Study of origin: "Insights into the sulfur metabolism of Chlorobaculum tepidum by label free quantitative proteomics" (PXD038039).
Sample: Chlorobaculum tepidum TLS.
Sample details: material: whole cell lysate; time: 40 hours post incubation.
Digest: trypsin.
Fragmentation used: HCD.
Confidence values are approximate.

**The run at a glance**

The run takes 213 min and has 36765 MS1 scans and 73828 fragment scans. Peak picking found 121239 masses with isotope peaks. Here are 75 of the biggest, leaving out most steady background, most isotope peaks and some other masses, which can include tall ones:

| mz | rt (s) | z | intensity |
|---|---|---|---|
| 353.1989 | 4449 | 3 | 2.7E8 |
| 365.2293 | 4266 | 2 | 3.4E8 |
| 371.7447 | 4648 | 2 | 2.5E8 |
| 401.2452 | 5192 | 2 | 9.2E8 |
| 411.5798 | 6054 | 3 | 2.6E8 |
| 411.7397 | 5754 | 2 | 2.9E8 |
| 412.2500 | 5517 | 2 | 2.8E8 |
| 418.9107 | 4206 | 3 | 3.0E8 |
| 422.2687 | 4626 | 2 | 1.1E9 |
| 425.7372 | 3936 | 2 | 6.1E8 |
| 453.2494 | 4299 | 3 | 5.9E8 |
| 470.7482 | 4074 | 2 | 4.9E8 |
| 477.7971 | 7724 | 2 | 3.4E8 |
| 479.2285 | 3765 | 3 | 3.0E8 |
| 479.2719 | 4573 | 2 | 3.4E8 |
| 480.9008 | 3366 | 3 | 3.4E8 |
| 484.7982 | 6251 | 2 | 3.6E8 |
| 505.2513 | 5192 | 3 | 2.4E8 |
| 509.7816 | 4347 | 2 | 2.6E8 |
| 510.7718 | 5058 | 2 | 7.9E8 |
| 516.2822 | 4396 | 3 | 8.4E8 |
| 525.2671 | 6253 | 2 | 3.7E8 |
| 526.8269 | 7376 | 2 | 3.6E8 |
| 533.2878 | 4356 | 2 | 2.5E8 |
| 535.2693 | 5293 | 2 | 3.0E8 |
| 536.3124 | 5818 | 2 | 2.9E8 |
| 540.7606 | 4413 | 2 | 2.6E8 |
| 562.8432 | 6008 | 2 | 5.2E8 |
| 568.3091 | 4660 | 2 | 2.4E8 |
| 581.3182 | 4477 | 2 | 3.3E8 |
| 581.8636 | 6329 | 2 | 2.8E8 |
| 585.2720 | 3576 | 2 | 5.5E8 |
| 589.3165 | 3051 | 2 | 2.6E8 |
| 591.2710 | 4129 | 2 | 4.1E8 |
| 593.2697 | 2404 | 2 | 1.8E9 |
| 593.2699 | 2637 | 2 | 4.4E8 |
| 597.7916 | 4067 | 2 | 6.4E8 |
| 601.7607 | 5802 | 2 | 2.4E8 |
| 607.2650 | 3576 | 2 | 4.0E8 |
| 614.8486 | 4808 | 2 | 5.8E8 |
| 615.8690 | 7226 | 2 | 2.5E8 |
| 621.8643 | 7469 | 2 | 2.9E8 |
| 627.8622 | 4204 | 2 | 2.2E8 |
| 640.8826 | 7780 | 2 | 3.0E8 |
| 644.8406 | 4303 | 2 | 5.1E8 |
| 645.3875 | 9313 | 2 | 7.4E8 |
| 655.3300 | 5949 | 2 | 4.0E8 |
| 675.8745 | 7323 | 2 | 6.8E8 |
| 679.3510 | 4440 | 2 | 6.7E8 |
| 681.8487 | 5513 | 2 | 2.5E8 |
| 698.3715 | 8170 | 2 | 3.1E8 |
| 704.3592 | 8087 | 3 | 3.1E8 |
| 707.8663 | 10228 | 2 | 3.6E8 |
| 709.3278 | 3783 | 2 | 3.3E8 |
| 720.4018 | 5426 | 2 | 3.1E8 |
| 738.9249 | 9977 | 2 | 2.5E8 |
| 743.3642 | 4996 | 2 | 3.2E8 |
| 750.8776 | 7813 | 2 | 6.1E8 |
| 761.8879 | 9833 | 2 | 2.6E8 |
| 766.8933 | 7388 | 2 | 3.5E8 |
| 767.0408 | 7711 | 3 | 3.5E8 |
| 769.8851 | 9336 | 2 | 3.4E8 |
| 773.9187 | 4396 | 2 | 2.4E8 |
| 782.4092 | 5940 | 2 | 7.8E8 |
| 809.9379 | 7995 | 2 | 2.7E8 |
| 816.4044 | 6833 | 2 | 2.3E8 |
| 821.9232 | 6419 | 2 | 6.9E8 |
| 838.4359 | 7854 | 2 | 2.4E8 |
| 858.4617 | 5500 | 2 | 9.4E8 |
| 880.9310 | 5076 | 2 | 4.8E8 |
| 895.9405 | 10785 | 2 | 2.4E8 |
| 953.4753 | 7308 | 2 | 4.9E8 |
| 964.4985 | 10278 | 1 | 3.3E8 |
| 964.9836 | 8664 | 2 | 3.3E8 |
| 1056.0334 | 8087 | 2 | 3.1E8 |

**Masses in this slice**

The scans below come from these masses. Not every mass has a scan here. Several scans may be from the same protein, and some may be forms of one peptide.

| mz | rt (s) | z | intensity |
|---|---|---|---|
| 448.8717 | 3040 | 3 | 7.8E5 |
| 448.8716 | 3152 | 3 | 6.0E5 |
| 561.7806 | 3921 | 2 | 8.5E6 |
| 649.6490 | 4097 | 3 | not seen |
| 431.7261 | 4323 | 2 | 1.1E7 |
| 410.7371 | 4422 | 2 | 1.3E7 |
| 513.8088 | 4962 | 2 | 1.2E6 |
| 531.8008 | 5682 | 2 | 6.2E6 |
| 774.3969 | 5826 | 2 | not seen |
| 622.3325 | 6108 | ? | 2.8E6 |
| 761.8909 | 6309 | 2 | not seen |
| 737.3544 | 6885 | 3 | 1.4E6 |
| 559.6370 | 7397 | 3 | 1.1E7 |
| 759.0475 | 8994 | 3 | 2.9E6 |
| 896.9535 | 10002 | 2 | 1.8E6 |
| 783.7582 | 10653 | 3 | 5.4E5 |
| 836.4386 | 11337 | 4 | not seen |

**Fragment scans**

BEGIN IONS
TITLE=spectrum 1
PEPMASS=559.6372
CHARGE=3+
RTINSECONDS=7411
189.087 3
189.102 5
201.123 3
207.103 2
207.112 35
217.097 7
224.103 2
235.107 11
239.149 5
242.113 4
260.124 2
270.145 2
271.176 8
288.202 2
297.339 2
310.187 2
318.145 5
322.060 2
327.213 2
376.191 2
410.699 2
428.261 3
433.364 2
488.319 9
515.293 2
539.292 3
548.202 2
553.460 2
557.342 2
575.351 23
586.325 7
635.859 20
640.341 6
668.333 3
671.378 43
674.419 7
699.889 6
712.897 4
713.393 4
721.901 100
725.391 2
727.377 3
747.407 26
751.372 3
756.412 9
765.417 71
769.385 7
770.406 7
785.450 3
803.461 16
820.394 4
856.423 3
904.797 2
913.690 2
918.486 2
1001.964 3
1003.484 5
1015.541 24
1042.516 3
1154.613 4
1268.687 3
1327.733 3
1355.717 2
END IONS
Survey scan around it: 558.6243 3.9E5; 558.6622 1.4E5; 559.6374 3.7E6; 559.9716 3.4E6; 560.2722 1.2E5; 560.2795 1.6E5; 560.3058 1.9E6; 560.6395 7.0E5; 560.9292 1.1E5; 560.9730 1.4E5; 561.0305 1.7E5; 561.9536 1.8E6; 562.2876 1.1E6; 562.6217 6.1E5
Ranking: no confident match

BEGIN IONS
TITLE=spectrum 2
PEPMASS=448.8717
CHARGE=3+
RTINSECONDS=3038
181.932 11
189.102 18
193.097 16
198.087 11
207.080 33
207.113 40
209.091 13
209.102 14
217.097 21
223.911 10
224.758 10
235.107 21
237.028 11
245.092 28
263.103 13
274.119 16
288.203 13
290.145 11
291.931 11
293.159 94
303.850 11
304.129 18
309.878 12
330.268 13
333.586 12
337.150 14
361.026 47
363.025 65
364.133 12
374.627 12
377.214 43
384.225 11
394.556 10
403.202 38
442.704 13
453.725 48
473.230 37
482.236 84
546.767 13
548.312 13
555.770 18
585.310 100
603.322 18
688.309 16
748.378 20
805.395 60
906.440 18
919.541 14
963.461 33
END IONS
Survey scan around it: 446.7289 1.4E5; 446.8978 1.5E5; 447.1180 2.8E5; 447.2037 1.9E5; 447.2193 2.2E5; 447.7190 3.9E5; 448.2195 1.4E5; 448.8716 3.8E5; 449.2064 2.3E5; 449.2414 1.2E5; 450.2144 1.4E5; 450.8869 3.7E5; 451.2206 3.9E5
Ranking:
  M[Oxidation]SFGTGYHATTR | very strong, 99%
Protein: Ribosomal protein L11 methyltransferase (prmA, Q8KG70)
Identified fragments:
a(2)+ 207.080
internal SF-CO 207.113
internal HA 209.102
internal SF-H2O 217.097
internal SF 235.107
y(5)++ 293.159
b(3)-H2O+ 364.133
y(3)+ 377.214
y(7)++ 403.202
y(8)++ 453.725
y(9)-H2O++ 473.230
y(9)++ 482.236
y(10)-H2O++ 546.767
y(10)++ 555.770
y(5)+ 585.310
y(6)+ 748.378
y(7)+ 805.395
y(8)+ 906.440
y(9)+ 963.461

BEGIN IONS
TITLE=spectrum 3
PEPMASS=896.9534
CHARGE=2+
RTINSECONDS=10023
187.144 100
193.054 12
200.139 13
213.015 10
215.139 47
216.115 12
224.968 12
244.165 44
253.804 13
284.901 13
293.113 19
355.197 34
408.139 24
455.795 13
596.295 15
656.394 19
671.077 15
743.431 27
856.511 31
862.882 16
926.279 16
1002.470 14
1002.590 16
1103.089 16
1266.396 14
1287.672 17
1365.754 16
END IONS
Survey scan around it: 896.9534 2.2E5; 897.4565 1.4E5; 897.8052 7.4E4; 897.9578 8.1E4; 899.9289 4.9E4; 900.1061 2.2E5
Ranking:
  TIYEDEWLSALVEPK | strong, 90%
Protein: Ribosomal protein L11 methyltransferase (prmA, Q8KG70)
Identified fragments:
a(2)+ 187.144
b(2)+ 215.139
y(2)+ 244.165
internal YE 293.113
y(3)-H2O+ 355.197
internal YED 408.139
y(6)+ 656.394
y(7)+ 743.431
y(8)+ 856.511

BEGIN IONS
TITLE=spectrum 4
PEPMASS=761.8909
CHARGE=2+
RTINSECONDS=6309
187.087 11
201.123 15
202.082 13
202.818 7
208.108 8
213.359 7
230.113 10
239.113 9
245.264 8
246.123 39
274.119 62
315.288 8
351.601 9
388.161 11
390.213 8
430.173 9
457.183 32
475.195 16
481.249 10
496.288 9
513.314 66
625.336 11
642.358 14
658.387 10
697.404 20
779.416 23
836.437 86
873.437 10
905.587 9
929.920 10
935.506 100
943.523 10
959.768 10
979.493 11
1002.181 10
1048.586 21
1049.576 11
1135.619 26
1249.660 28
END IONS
Ranking:
  SWNSIVGHEPQLR | very strong, 99%
Protein: DNA polymerase III, delta subunit, putative (CT1606, Q8KC20)
Identified fragments:
internal SI 201.123
internal NS 202.082
a(2)+ 246.123
b(2)+ 274.119
b(3)+ 388.161
y(6)++ 390.213
b(4)-H2O+ 457.183
b(4)+ 475.195
y(4)-NH3+ 496.288
y(4)+ 513.314
y(11)++ 625.336
y(5)+ 642.358
y(6)+ 779.416
y(7)+ 836.437
y(8)+ 935.506
y(9)+ 1048.586
y(10)+ 1135.619
y(11)+ 1249.660

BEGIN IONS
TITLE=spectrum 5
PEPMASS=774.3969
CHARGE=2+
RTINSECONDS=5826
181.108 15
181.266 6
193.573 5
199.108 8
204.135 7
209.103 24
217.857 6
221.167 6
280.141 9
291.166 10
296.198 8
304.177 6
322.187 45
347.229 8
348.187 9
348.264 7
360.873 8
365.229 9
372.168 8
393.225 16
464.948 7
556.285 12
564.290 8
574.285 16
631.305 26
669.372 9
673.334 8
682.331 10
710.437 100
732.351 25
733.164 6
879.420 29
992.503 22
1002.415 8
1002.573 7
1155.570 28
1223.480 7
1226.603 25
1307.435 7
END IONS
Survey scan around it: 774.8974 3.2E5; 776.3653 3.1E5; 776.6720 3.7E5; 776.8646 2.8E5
Ranking:
  LAHAYLFTGPEGSGK | very strong, 99%
Protein: DNA polymerase III, delta subunit, putative (CT1606, Q8KC20)
Identified fragments:
internal AH-CO 181.108
y(2)+ 204.135
internal AH 209.103
internal AHA 280.141
y(3)+ 291.166
b(3)-H2O+ 304.177
b(3)+ 322.187
y(4)+ 348.187
a(4)+ 365.229
internal HAY 372.168
b(4)+ 393.225
b(5)+ 556.285
y(6)+ 574.285
y(7)+ 631.305
b(6)+ 669.372
y(13)-H2O++ 673.334
y(13)++ 682.331
y(8)+ 732.351
y(9)+ 879.420
y(10)+ 992.503
y(11)+ 1155.570
y(12)+ 1226.603

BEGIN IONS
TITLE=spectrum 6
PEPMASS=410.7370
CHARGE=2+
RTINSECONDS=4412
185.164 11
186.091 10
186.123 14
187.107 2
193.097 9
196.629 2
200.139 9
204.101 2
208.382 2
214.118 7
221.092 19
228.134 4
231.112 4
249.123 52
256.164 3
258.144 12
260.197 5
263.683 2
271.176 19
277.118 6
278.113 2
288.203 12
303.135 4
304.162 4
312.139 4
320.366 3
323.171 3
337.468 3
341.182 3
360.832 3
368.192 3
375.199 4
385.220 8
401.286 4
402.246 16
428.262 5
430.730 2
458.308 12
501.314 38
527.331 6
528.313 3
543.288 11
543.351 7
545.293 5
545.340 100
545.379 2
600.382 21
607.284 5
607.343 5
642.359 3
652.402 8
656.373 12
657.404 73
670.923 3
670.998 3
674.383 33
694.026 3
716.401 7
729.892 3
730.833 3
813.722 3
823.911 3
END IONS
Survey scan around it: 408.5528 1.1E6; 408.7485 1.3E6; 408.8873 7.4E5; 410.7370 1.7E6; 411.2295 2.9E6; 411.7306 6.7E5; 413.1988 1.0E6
Ranking:
  YGVVNIR | very strong, 99%
Protein: HTH OST-type domain-containing protein (CT0467, Q8KF64)
Identified fragments:
a(2)+ 193.097
b(2)+ 221.092
internal GVV 256.164
y(2)-NH3+ 271.176
y(2)+ 288.203
y(3)-NH3+ 385.220
y(3)+ 402.246
y(4)+ 501.314
y(5)+ 600.382
y(6)+ 657.404
Another precursor seems to contribute: FESGIIR, charge 2, m/z 411.23; its peaks: b(2)+ 277.118, y(3)+ 401.286, y(4)+ 458.308, y(5)+ 545.340, y(6)+ 674.383

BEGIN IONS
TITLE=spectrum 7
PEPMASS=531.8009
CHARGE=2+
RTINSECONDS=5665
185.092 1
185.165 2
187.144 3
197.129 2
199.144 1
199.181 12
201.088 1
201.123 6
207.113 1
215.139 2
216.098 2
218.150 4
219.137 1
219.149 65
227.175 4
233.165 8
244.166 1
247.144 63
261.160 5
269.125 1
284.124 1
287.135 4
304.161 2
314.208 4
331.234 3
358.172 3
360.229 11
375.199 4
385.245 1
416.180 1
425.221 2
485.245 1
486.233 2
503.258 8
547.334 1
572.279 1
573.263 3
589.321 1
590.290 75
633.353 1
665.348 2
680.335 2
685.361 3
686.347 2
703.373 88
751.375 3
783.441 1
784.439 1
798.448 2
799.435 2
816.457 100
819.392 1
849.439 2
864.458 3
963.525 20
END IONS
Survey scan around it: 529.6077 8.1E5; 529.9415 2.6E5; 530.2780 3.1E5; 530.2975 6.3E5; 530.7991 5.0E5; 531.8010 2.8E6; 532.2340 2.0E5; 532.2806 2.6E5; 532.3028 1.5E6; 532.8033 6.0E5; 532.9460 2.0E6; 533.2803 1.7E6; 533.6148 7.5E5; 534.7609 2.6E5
Ranking:
  VFIISQAER | very strong, 99%
Protein: DNA polymerase III, delta subunit, putative (CT1606, Q8KC20)
Identified fragments:
internal II-CO 199.181
internal AE 201.088
internal IS 201.123
internal SQ 216.098
a(2)+ 219.149
internal II 227.175
internal FI-CO 233.165
b(2)+ 247.144
internal FI 261.160
y(2)-NH3+ 287.135
y(2)+ 304.161
internal IIS 314.208
y(3)-NH3+ 358.172
b(3)+ 360.229
y(3)+ 375.199
internal SQAE 416.180
y(4)-H2O+ 485.245
y(4)-NH3+ 486.233
y(4)+ 503.258
y(5)-H2O+ 572.279
y(5)-NH3+ 573.263
y(5)+ 590.290
y(6)-H2O+ 685.361
y(6)-NH3+ 686.347
y(6)+ 703.373
y(7)-H2O+ 798.448
y(7)-NH3+ 799.435
y(7)+ 816.457
y(8)+ 963.525

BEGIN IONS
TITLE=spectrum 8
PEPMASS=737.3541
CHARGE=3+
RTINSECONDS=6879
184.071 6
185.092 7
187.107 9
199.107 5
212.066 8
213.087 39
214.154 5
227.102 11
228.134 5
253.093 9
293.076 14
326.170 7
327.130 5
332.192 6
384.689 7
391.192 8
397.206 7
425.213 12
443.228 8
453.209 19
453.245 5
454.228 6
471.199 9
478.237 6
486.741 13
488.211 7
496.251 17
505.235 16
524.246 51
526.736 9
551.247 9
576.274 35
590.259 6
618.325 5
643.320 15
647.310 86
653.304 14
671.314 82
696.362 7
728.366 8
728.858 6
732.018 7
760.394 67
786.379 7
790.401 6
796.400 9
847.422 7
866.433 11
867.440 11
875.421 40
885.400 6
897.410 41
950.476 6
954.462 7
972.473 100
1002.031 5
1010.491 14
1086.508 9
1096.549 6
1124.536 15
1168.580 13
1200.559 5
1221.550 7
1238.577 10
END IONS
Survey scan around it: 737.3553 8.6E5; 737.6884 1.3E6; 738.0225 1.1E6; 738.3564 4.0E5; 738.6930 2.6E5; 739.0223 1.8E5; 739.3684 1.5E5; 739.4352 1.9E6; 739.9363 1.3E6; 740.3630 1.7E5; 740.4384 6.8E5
Ranking:
  SIDHAFPELNNPDIAANTDR | very strong, 99%
Protein: DNA polymerase III, delta subunit, putative (CT1606, Q8KC20)
Identified fragments:
internal PD-CO 185.092
internal PE-CO 199.107
internal PD 213.087
internal PE 227.102
internal LN 228.134
internal DH 253.093
internal PDI 326.170
internal NPD 327.130
b(7)++ 384.689
y(3)+ 391.192
internal PDIA 397.206
a(4)+ 425.213
b(4)+ 453.209
internal PELN 454.228
internal DHAF 471.199
y(9)++ 486.741
y(4)-NH3+ 488.211
a(5)+ 496.251
y(4)+ 505.235
b(5)+ 524.246
y(5)+ 576.274
a(6)+ 643.320
y(6)+ 647.310
b(6)-H2O+ 653.304
b(6)+ 671.314
y(7)+ 760.394
y(8)+ 875.421
b(8)+ 897.410
y(9)-H2O+ 954.462
y(9)+ 972.473
b(9)+ 1010.491
y(10)+ 1086.508
b(10)+ 1124.536
y(11)+ 1200.559
b(11)-NH3+ 1221.550
b(11)+ 1238.577

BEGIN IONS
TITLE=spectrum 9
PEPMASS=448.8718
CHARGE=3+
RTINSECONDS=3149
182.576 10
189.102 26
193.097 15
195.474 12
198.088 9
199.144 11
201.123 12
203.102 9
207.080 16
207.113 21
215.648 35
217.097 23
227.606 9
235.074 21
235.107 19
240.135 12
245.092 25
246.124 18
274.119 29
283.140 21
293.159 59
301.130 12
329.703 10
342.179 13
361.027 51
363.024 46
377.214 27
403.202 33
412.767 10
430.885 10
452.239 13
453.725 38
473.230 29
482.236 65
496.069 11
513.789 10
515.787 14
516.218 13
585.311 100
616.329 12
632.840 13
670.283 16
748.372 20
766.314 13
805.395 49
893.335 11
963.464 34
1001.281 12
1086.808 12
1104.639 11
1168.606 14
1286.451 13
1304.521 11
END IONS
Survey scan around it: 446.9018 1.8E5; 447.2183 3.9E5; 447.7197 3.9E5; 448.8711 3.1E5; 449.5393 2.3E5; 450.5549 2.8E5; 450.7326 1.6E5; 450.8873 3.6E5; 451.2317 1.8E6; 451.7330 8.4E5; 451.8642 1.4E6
Same precursor as scan 2, but 2 min later. Shared peaks include scan 2's y(5)+, y(5)++, y(6)+, y(7)+, y(7)++, y(8)++, y(9)+ and y(9)++.
Ranking:
  M[Oxidation]SFGTGYHATTR | very strong, 99%
Protein: Ribosomal protein L11 methyltransferase (prmA, Q8KG70)
Identified fragments:
internal TT 203.102
a(2)+ 207.080
internal SF-CO 207.113
internal SF-H2O 217.097
b(2)+ 235.074
internal SF 235.107
y(5)++ 293.159
internal YH 301.130
y(3)+ 377.214
y(7)++ 403.202
y(8)++ 453.725
y(9)-H2O++ 473.230
y(9)++ 482.236
y(5)+ 585.311
y(6)+ 748.372
y(7)+ 805.395
y(9)+ 963.464

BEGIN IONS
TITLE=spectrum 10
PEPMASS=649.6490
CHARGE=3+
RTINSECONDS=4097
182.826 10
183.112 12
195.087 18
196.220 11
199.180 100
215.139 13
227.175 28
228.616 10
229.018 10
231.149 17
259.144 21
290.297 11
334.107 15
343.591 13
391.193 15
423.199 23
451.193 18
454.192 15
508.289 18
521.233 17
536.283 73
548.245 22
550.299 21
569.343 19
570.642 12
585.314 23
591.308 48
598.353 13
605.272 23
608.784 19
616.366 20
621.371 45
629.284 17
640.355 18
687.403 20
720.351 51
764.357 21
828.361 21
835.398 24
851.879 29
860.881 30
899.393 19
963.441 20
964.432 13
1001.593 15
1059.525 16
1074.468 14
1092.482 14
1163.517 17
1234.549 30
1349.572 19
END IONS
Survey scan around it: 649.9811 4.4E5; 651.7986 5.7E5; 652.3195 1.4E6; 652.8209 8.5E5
Ranking:
  LIEGGKDAAENEESLTDR | very strong, 99%
Protein: DUF4404 domain-containing protein (CT0403, Q8KFC4)
Identified fragments:
a(2)+ 199.180
b(2)+ 227.175
y(3)+ 391.193
y(5)+ 591.308
b(6)+ 598.353
y(6)+ 720.351
y(16)-H2O++ 851.879
y(16)++ 860.881
y(8)+ 963.441
y(9)-H2O+ 1074.468
y(9)+ 1092.482
y(10)+ 1163.517
y(11)+ 1234.549
y(12)+ 1349.572

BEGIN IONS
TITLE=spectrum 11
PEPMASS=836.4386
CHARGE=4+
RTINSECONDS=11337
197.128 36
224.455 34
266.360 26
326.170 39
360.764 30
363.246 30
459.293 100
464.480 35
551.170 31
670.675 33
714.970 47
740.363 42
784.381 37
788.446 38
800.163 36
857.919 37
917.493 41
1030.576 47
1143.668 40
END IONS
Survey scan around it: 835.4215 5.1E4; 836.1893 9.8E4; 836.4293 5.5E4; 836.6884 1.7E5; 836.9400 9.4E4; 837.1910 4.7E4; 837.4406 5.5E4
Ranking:
  QTDLLM[Oxidation]HPNIEYLFPVEAALLETIDPSKK selected as M+1 | weak, 55%
Protein: DNA polymerase III, delta subunit, putative (CT1606, Q8KC20), if the peptide is right
Identified fragments:
internal PV 197.128
internal PVE 326.170
y(4)+ 459.293
b(13)-NH3++ 784.381
y(7)+ 788.446
y(8)+ 917.493
y(9)+ 1030.576
y(10)+ 1143.668

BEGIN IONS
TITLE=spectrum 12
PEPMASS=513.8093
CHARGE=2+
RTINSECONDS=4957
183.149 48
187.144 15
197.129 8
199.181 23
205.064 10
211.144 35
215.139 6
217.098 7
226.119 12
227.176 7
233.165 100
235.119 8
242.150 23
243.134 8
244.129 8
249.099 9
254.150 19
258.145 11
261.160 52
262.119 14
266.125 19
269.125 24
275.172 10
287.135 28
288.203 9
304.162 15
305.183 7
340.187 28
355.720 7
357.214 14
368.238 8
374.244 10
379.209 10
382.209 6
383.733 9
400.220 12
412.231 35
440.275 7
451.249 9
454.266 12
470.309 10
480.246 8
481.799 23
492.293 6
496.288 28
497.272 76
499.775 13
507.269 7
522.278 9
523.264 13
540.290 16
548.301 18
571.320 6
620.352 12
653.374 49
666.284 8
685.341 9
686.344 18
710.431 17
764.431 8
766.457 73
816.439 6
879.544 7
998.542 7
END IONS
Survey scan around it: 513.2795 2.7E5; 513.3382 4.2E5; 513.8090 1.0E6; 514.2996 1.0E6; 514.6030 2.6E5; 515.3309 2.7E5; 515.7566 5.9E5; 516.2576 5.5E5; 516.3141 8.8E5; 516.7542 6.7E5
Ranking:
  FLIIQHQK | very strong, 99%
Protein: Ribosomal protein L11 methyltransferase (prmA, Q8KG70)
Identified fragments:
a(2)+ 233.165
y(2)-NH3+ 258.145
b(2)+ 261.160
y(2)+ 275.172
b(3)+ 374.244
internal IQH 379.209
y(6)++ 383.733
y(3)+ 412.231
y(7)++ 440.275
internal IIQH 492.293
internal IQHQ 507.269
y(4)-H2O+ 522.278
y(4)-NH3+ 523.264
y(4)+ 540.290
y(5)+ 653.374
y(6)+ 766.457
y(7)+ 879.544

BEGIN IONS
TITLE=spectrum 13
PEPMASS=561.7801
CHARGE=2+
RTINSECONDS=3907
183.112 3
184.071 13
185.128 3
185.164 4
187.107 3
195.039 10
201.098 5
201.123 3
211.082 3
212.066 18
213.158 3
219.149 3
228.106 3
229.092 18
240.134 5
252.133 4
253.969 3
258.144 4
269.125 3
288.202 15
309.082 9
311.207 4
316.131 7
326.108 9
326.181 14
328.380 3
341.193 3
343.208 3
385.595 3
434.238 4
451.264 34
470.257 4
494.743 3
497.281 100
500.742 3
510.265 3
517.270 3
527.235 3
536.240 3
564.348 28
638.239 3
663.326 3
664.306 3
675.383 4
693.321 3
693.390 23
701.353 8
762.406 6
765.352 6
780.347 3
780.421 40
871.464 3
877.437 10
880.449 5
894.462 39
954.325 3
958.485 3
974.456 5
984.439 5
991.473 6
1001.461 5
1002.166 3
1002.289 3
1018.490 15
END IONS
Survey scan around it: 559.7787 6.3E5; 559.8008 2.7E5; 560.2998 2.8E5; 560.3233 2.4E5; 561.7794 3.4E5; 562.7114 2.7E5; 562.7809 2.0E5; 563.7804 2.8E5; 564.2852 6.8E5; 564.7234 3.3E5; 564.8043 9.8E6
Ranking:
  NNNSELYIR | very strong, 99%
Protein: HTH OST-type domain-containing protein (CT0467, Q8KF64)
Identified fragments:
a(2)+ 201.098
b(2)-H2O+ 211.082
b(2)-NH3+ 212.066
b(2)+ 229.092
y(2)+ 288.202
b(3)-NH3+ 326.108
y(3)-NH3+ 434.238
y(3)+ 451.264
y(4)+ 564.348
y(5)-H2O+ 675.383
y(5)+ 693.390
y(6)-H2O+ 762.406
y(6)+ 780.421
y(7)-NH3+ 877.437
y(7)+ 894.462
y(8)-NH3+ 991.473
Another precursor seems to contribute: VGTVTM[Oxidation]DQVR, charge 2, m/z 561.28; its peaks: b(3)+ 258.144, y(4)+ 517.270, y(5)+ 664.306, y(6)+ 765.352

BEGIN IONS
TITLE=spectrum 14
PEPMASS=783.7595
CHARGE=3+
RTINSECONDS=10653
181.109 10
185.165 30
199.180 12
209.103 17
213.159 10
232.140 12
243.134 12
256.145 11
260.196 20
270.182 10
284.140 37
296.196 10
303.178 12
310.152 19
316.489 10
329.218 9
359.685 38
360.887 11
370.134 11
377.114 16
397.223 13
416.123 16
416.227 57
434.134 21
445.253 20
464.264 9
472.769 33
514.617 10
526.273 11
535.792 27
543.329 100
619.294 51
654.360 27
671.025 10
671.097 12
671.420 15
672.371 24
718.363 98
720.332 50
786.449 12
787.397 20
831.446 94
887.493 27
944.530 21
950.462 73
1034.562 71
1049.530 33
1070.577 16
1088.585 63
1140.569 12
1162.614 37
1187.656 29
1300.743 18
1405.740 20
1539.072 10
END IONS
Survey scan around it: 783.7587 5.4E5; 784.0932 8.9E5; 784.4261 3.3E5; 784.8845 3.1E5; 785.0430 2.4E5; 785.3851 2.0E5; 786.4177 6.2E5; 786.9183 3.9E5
Ranking:
  HAPNAQVLLSGVLVYDEPWLK | very strong, 99%
Protein: Ribosomal protein L11 methyltransferase (prmA, Q8KG70)
Identified fragments:
a(2)+ 181.109
internal VL-CO 185.165
b(2)+ 209.103
internal VL 213.159
internal PW-CO 256.145
y(2)+ 260.196
internal GVL 270.182
internal PW 284.140
b(6)++ 310.152
b(7)++ 359.685
internal PWL 397.223
b(8)++ 416.227
b(9)++ 472.769
b(11)-H2O++ 535.792
y(4)+ 543.329
b(6)+ 619.294
y(5)-H2O+ 654.360
y(5)+ 672.371
b(7)+ 718.363
y(6)+ 787.397
b(8)+ 831.446
b(9)+ 944.530
y(7)+ 950.462
y(8)+ 1049.530
b(11)-H2O+ 1070.577
b(11)+ 1088.585
y(9)+ 1162.614
b(12)+ 1187.656
b(13)+ 1300.743
y(12)+ 1405.740

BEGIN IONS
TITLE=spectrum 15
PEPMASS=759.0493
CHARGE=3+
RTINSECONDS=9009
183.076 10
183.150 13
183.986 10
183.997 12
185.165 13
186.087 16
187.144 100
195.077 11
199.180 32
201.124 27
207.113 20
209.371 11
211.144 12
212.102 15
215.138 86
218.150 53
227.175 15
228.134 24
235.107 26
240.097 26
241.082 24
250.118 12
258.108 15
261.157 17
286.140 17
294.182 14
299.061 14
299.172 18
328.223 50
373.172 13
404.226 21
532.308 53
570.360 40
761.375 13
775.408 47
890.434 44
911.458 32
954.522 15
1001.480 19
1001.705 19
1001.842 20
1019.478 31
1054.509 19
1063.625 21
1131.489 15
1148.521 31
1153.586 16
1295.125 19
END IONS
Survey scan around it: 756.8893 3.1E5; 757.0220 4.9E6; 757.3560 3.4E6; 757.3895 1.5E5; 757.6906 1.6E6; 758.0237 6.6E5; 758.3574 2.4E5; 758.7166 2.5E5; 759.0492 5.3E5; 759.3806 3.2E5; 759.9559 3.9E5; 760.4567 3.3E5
Ranking:
  TLLLNAVDSAQEEDGWSNLAK selected as M+1 | strong, 90%
Protein: HTH OST-type domain-containing protein (CT0467, Q8KF64)
Identified fragments:
internal NA 186.087
a(2)+ 187.144
internal LL-CO 199.180
y(2)-NH3+ 201.124
b(2)+ 215.138
y(2)+ 218.150
internal LL 227.175
internal LN 228.134
internal QE-H2O 240.097
internal QE 258.108
internal AVD 286.140
internal LNA 299.172
b(3)+ 328.223
internal AVDS 373.172
y(5)+ 532.308
y(7)+ 775.408
y(8)+ 890.434
y(9)+ 1019.478
y(10)-NH3+ 1131.489
y(10)+ 1148.521

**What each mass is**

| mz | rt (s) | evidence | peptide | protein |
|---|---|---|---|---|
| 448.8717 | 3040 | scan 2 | M[Oxidation]SFGTGYHATTR | prmA |
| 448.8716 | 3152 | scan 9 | M[Oxidation]SFGTGYHATTR | prmA |
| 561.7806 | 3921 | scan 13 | NNNSELYIR | HTH OST-type domain-containing protein (Q8KF64) |
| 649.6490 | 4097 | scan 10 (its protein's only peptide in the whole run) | LIEGGKDAAENEESLTDR | DUF4404 domain-containing protein (Q8KFC4) (rests on one peptide) |
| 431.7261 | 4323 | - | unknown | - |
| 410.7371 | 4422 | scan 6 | YGVVNIR | HTH OST-type domain-containing protein (Q8KF64) |
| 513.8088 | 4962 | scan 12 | FLIIQHQK | prmA |
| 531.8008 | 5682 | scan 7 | VFIISQAER | DNA polymerase III, delta subunit, putative (Q8KC20) |
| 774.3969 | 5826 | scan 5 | LAHAYLFTGPEGSGK | DNA polymerase III, delta subunit, putative (Q8KC20) |
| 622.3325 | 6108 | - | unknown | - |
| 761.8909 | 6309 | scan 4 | SWNSIVGHEPQLR | DNA polymerase III, delta subunit, putative (Q8KC20) |
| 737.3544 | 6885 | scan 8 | SIDHAFPELNNPDIAANTDR | DNA polymerase III, delta subunit, putative (Q8KC20) |
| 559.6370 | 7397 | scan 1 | unknown | - |
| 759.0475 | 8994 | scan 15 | TLLLNAVDSAQEEDGWSNLAK selected as M+1 | HTH OST-type domain-containing protein (Q8KF64) |
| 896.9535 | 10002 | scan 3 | TIYEDEWLSALVEPK | prmA |
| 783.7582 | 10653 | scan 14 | HAPNAQVLLSGVLVYDEPWLK | prmA |
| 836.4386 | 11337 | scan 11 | QTDLLM[Oxidation]HPNIEYLFPVEAALLETIDPSKK selected as M+1 (uncertain) | DNA polymerase III, delta subunit, putative (Q8KC20), if the peptide is right |

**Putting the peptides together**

- Scans 2, 3, 9, 12 and 14: 4 peptides of Ribosomal protein L11 methyltransferase (prmA, Q8KG70). These scans cover residues 101-108, 125-136, 241-261 and 274-288 of its 289 residues.
- Scans 4, 5, 7 and 8: 4 peptides of DNA polymerase III, delta subunit, putative (CT1606, Q8KC20). These scans cover residues 2-14, 25-39, 158-166 and 322-341 of its 390 residues. Scan 11 may belong here too.
- Scans 6, 13 and 15: 3 peptides of HTH OST-type domain-containing protein (CT0467, Q8KF64). These scans cover residues 32-38, 172-192 and 229-237 of its 426 residues.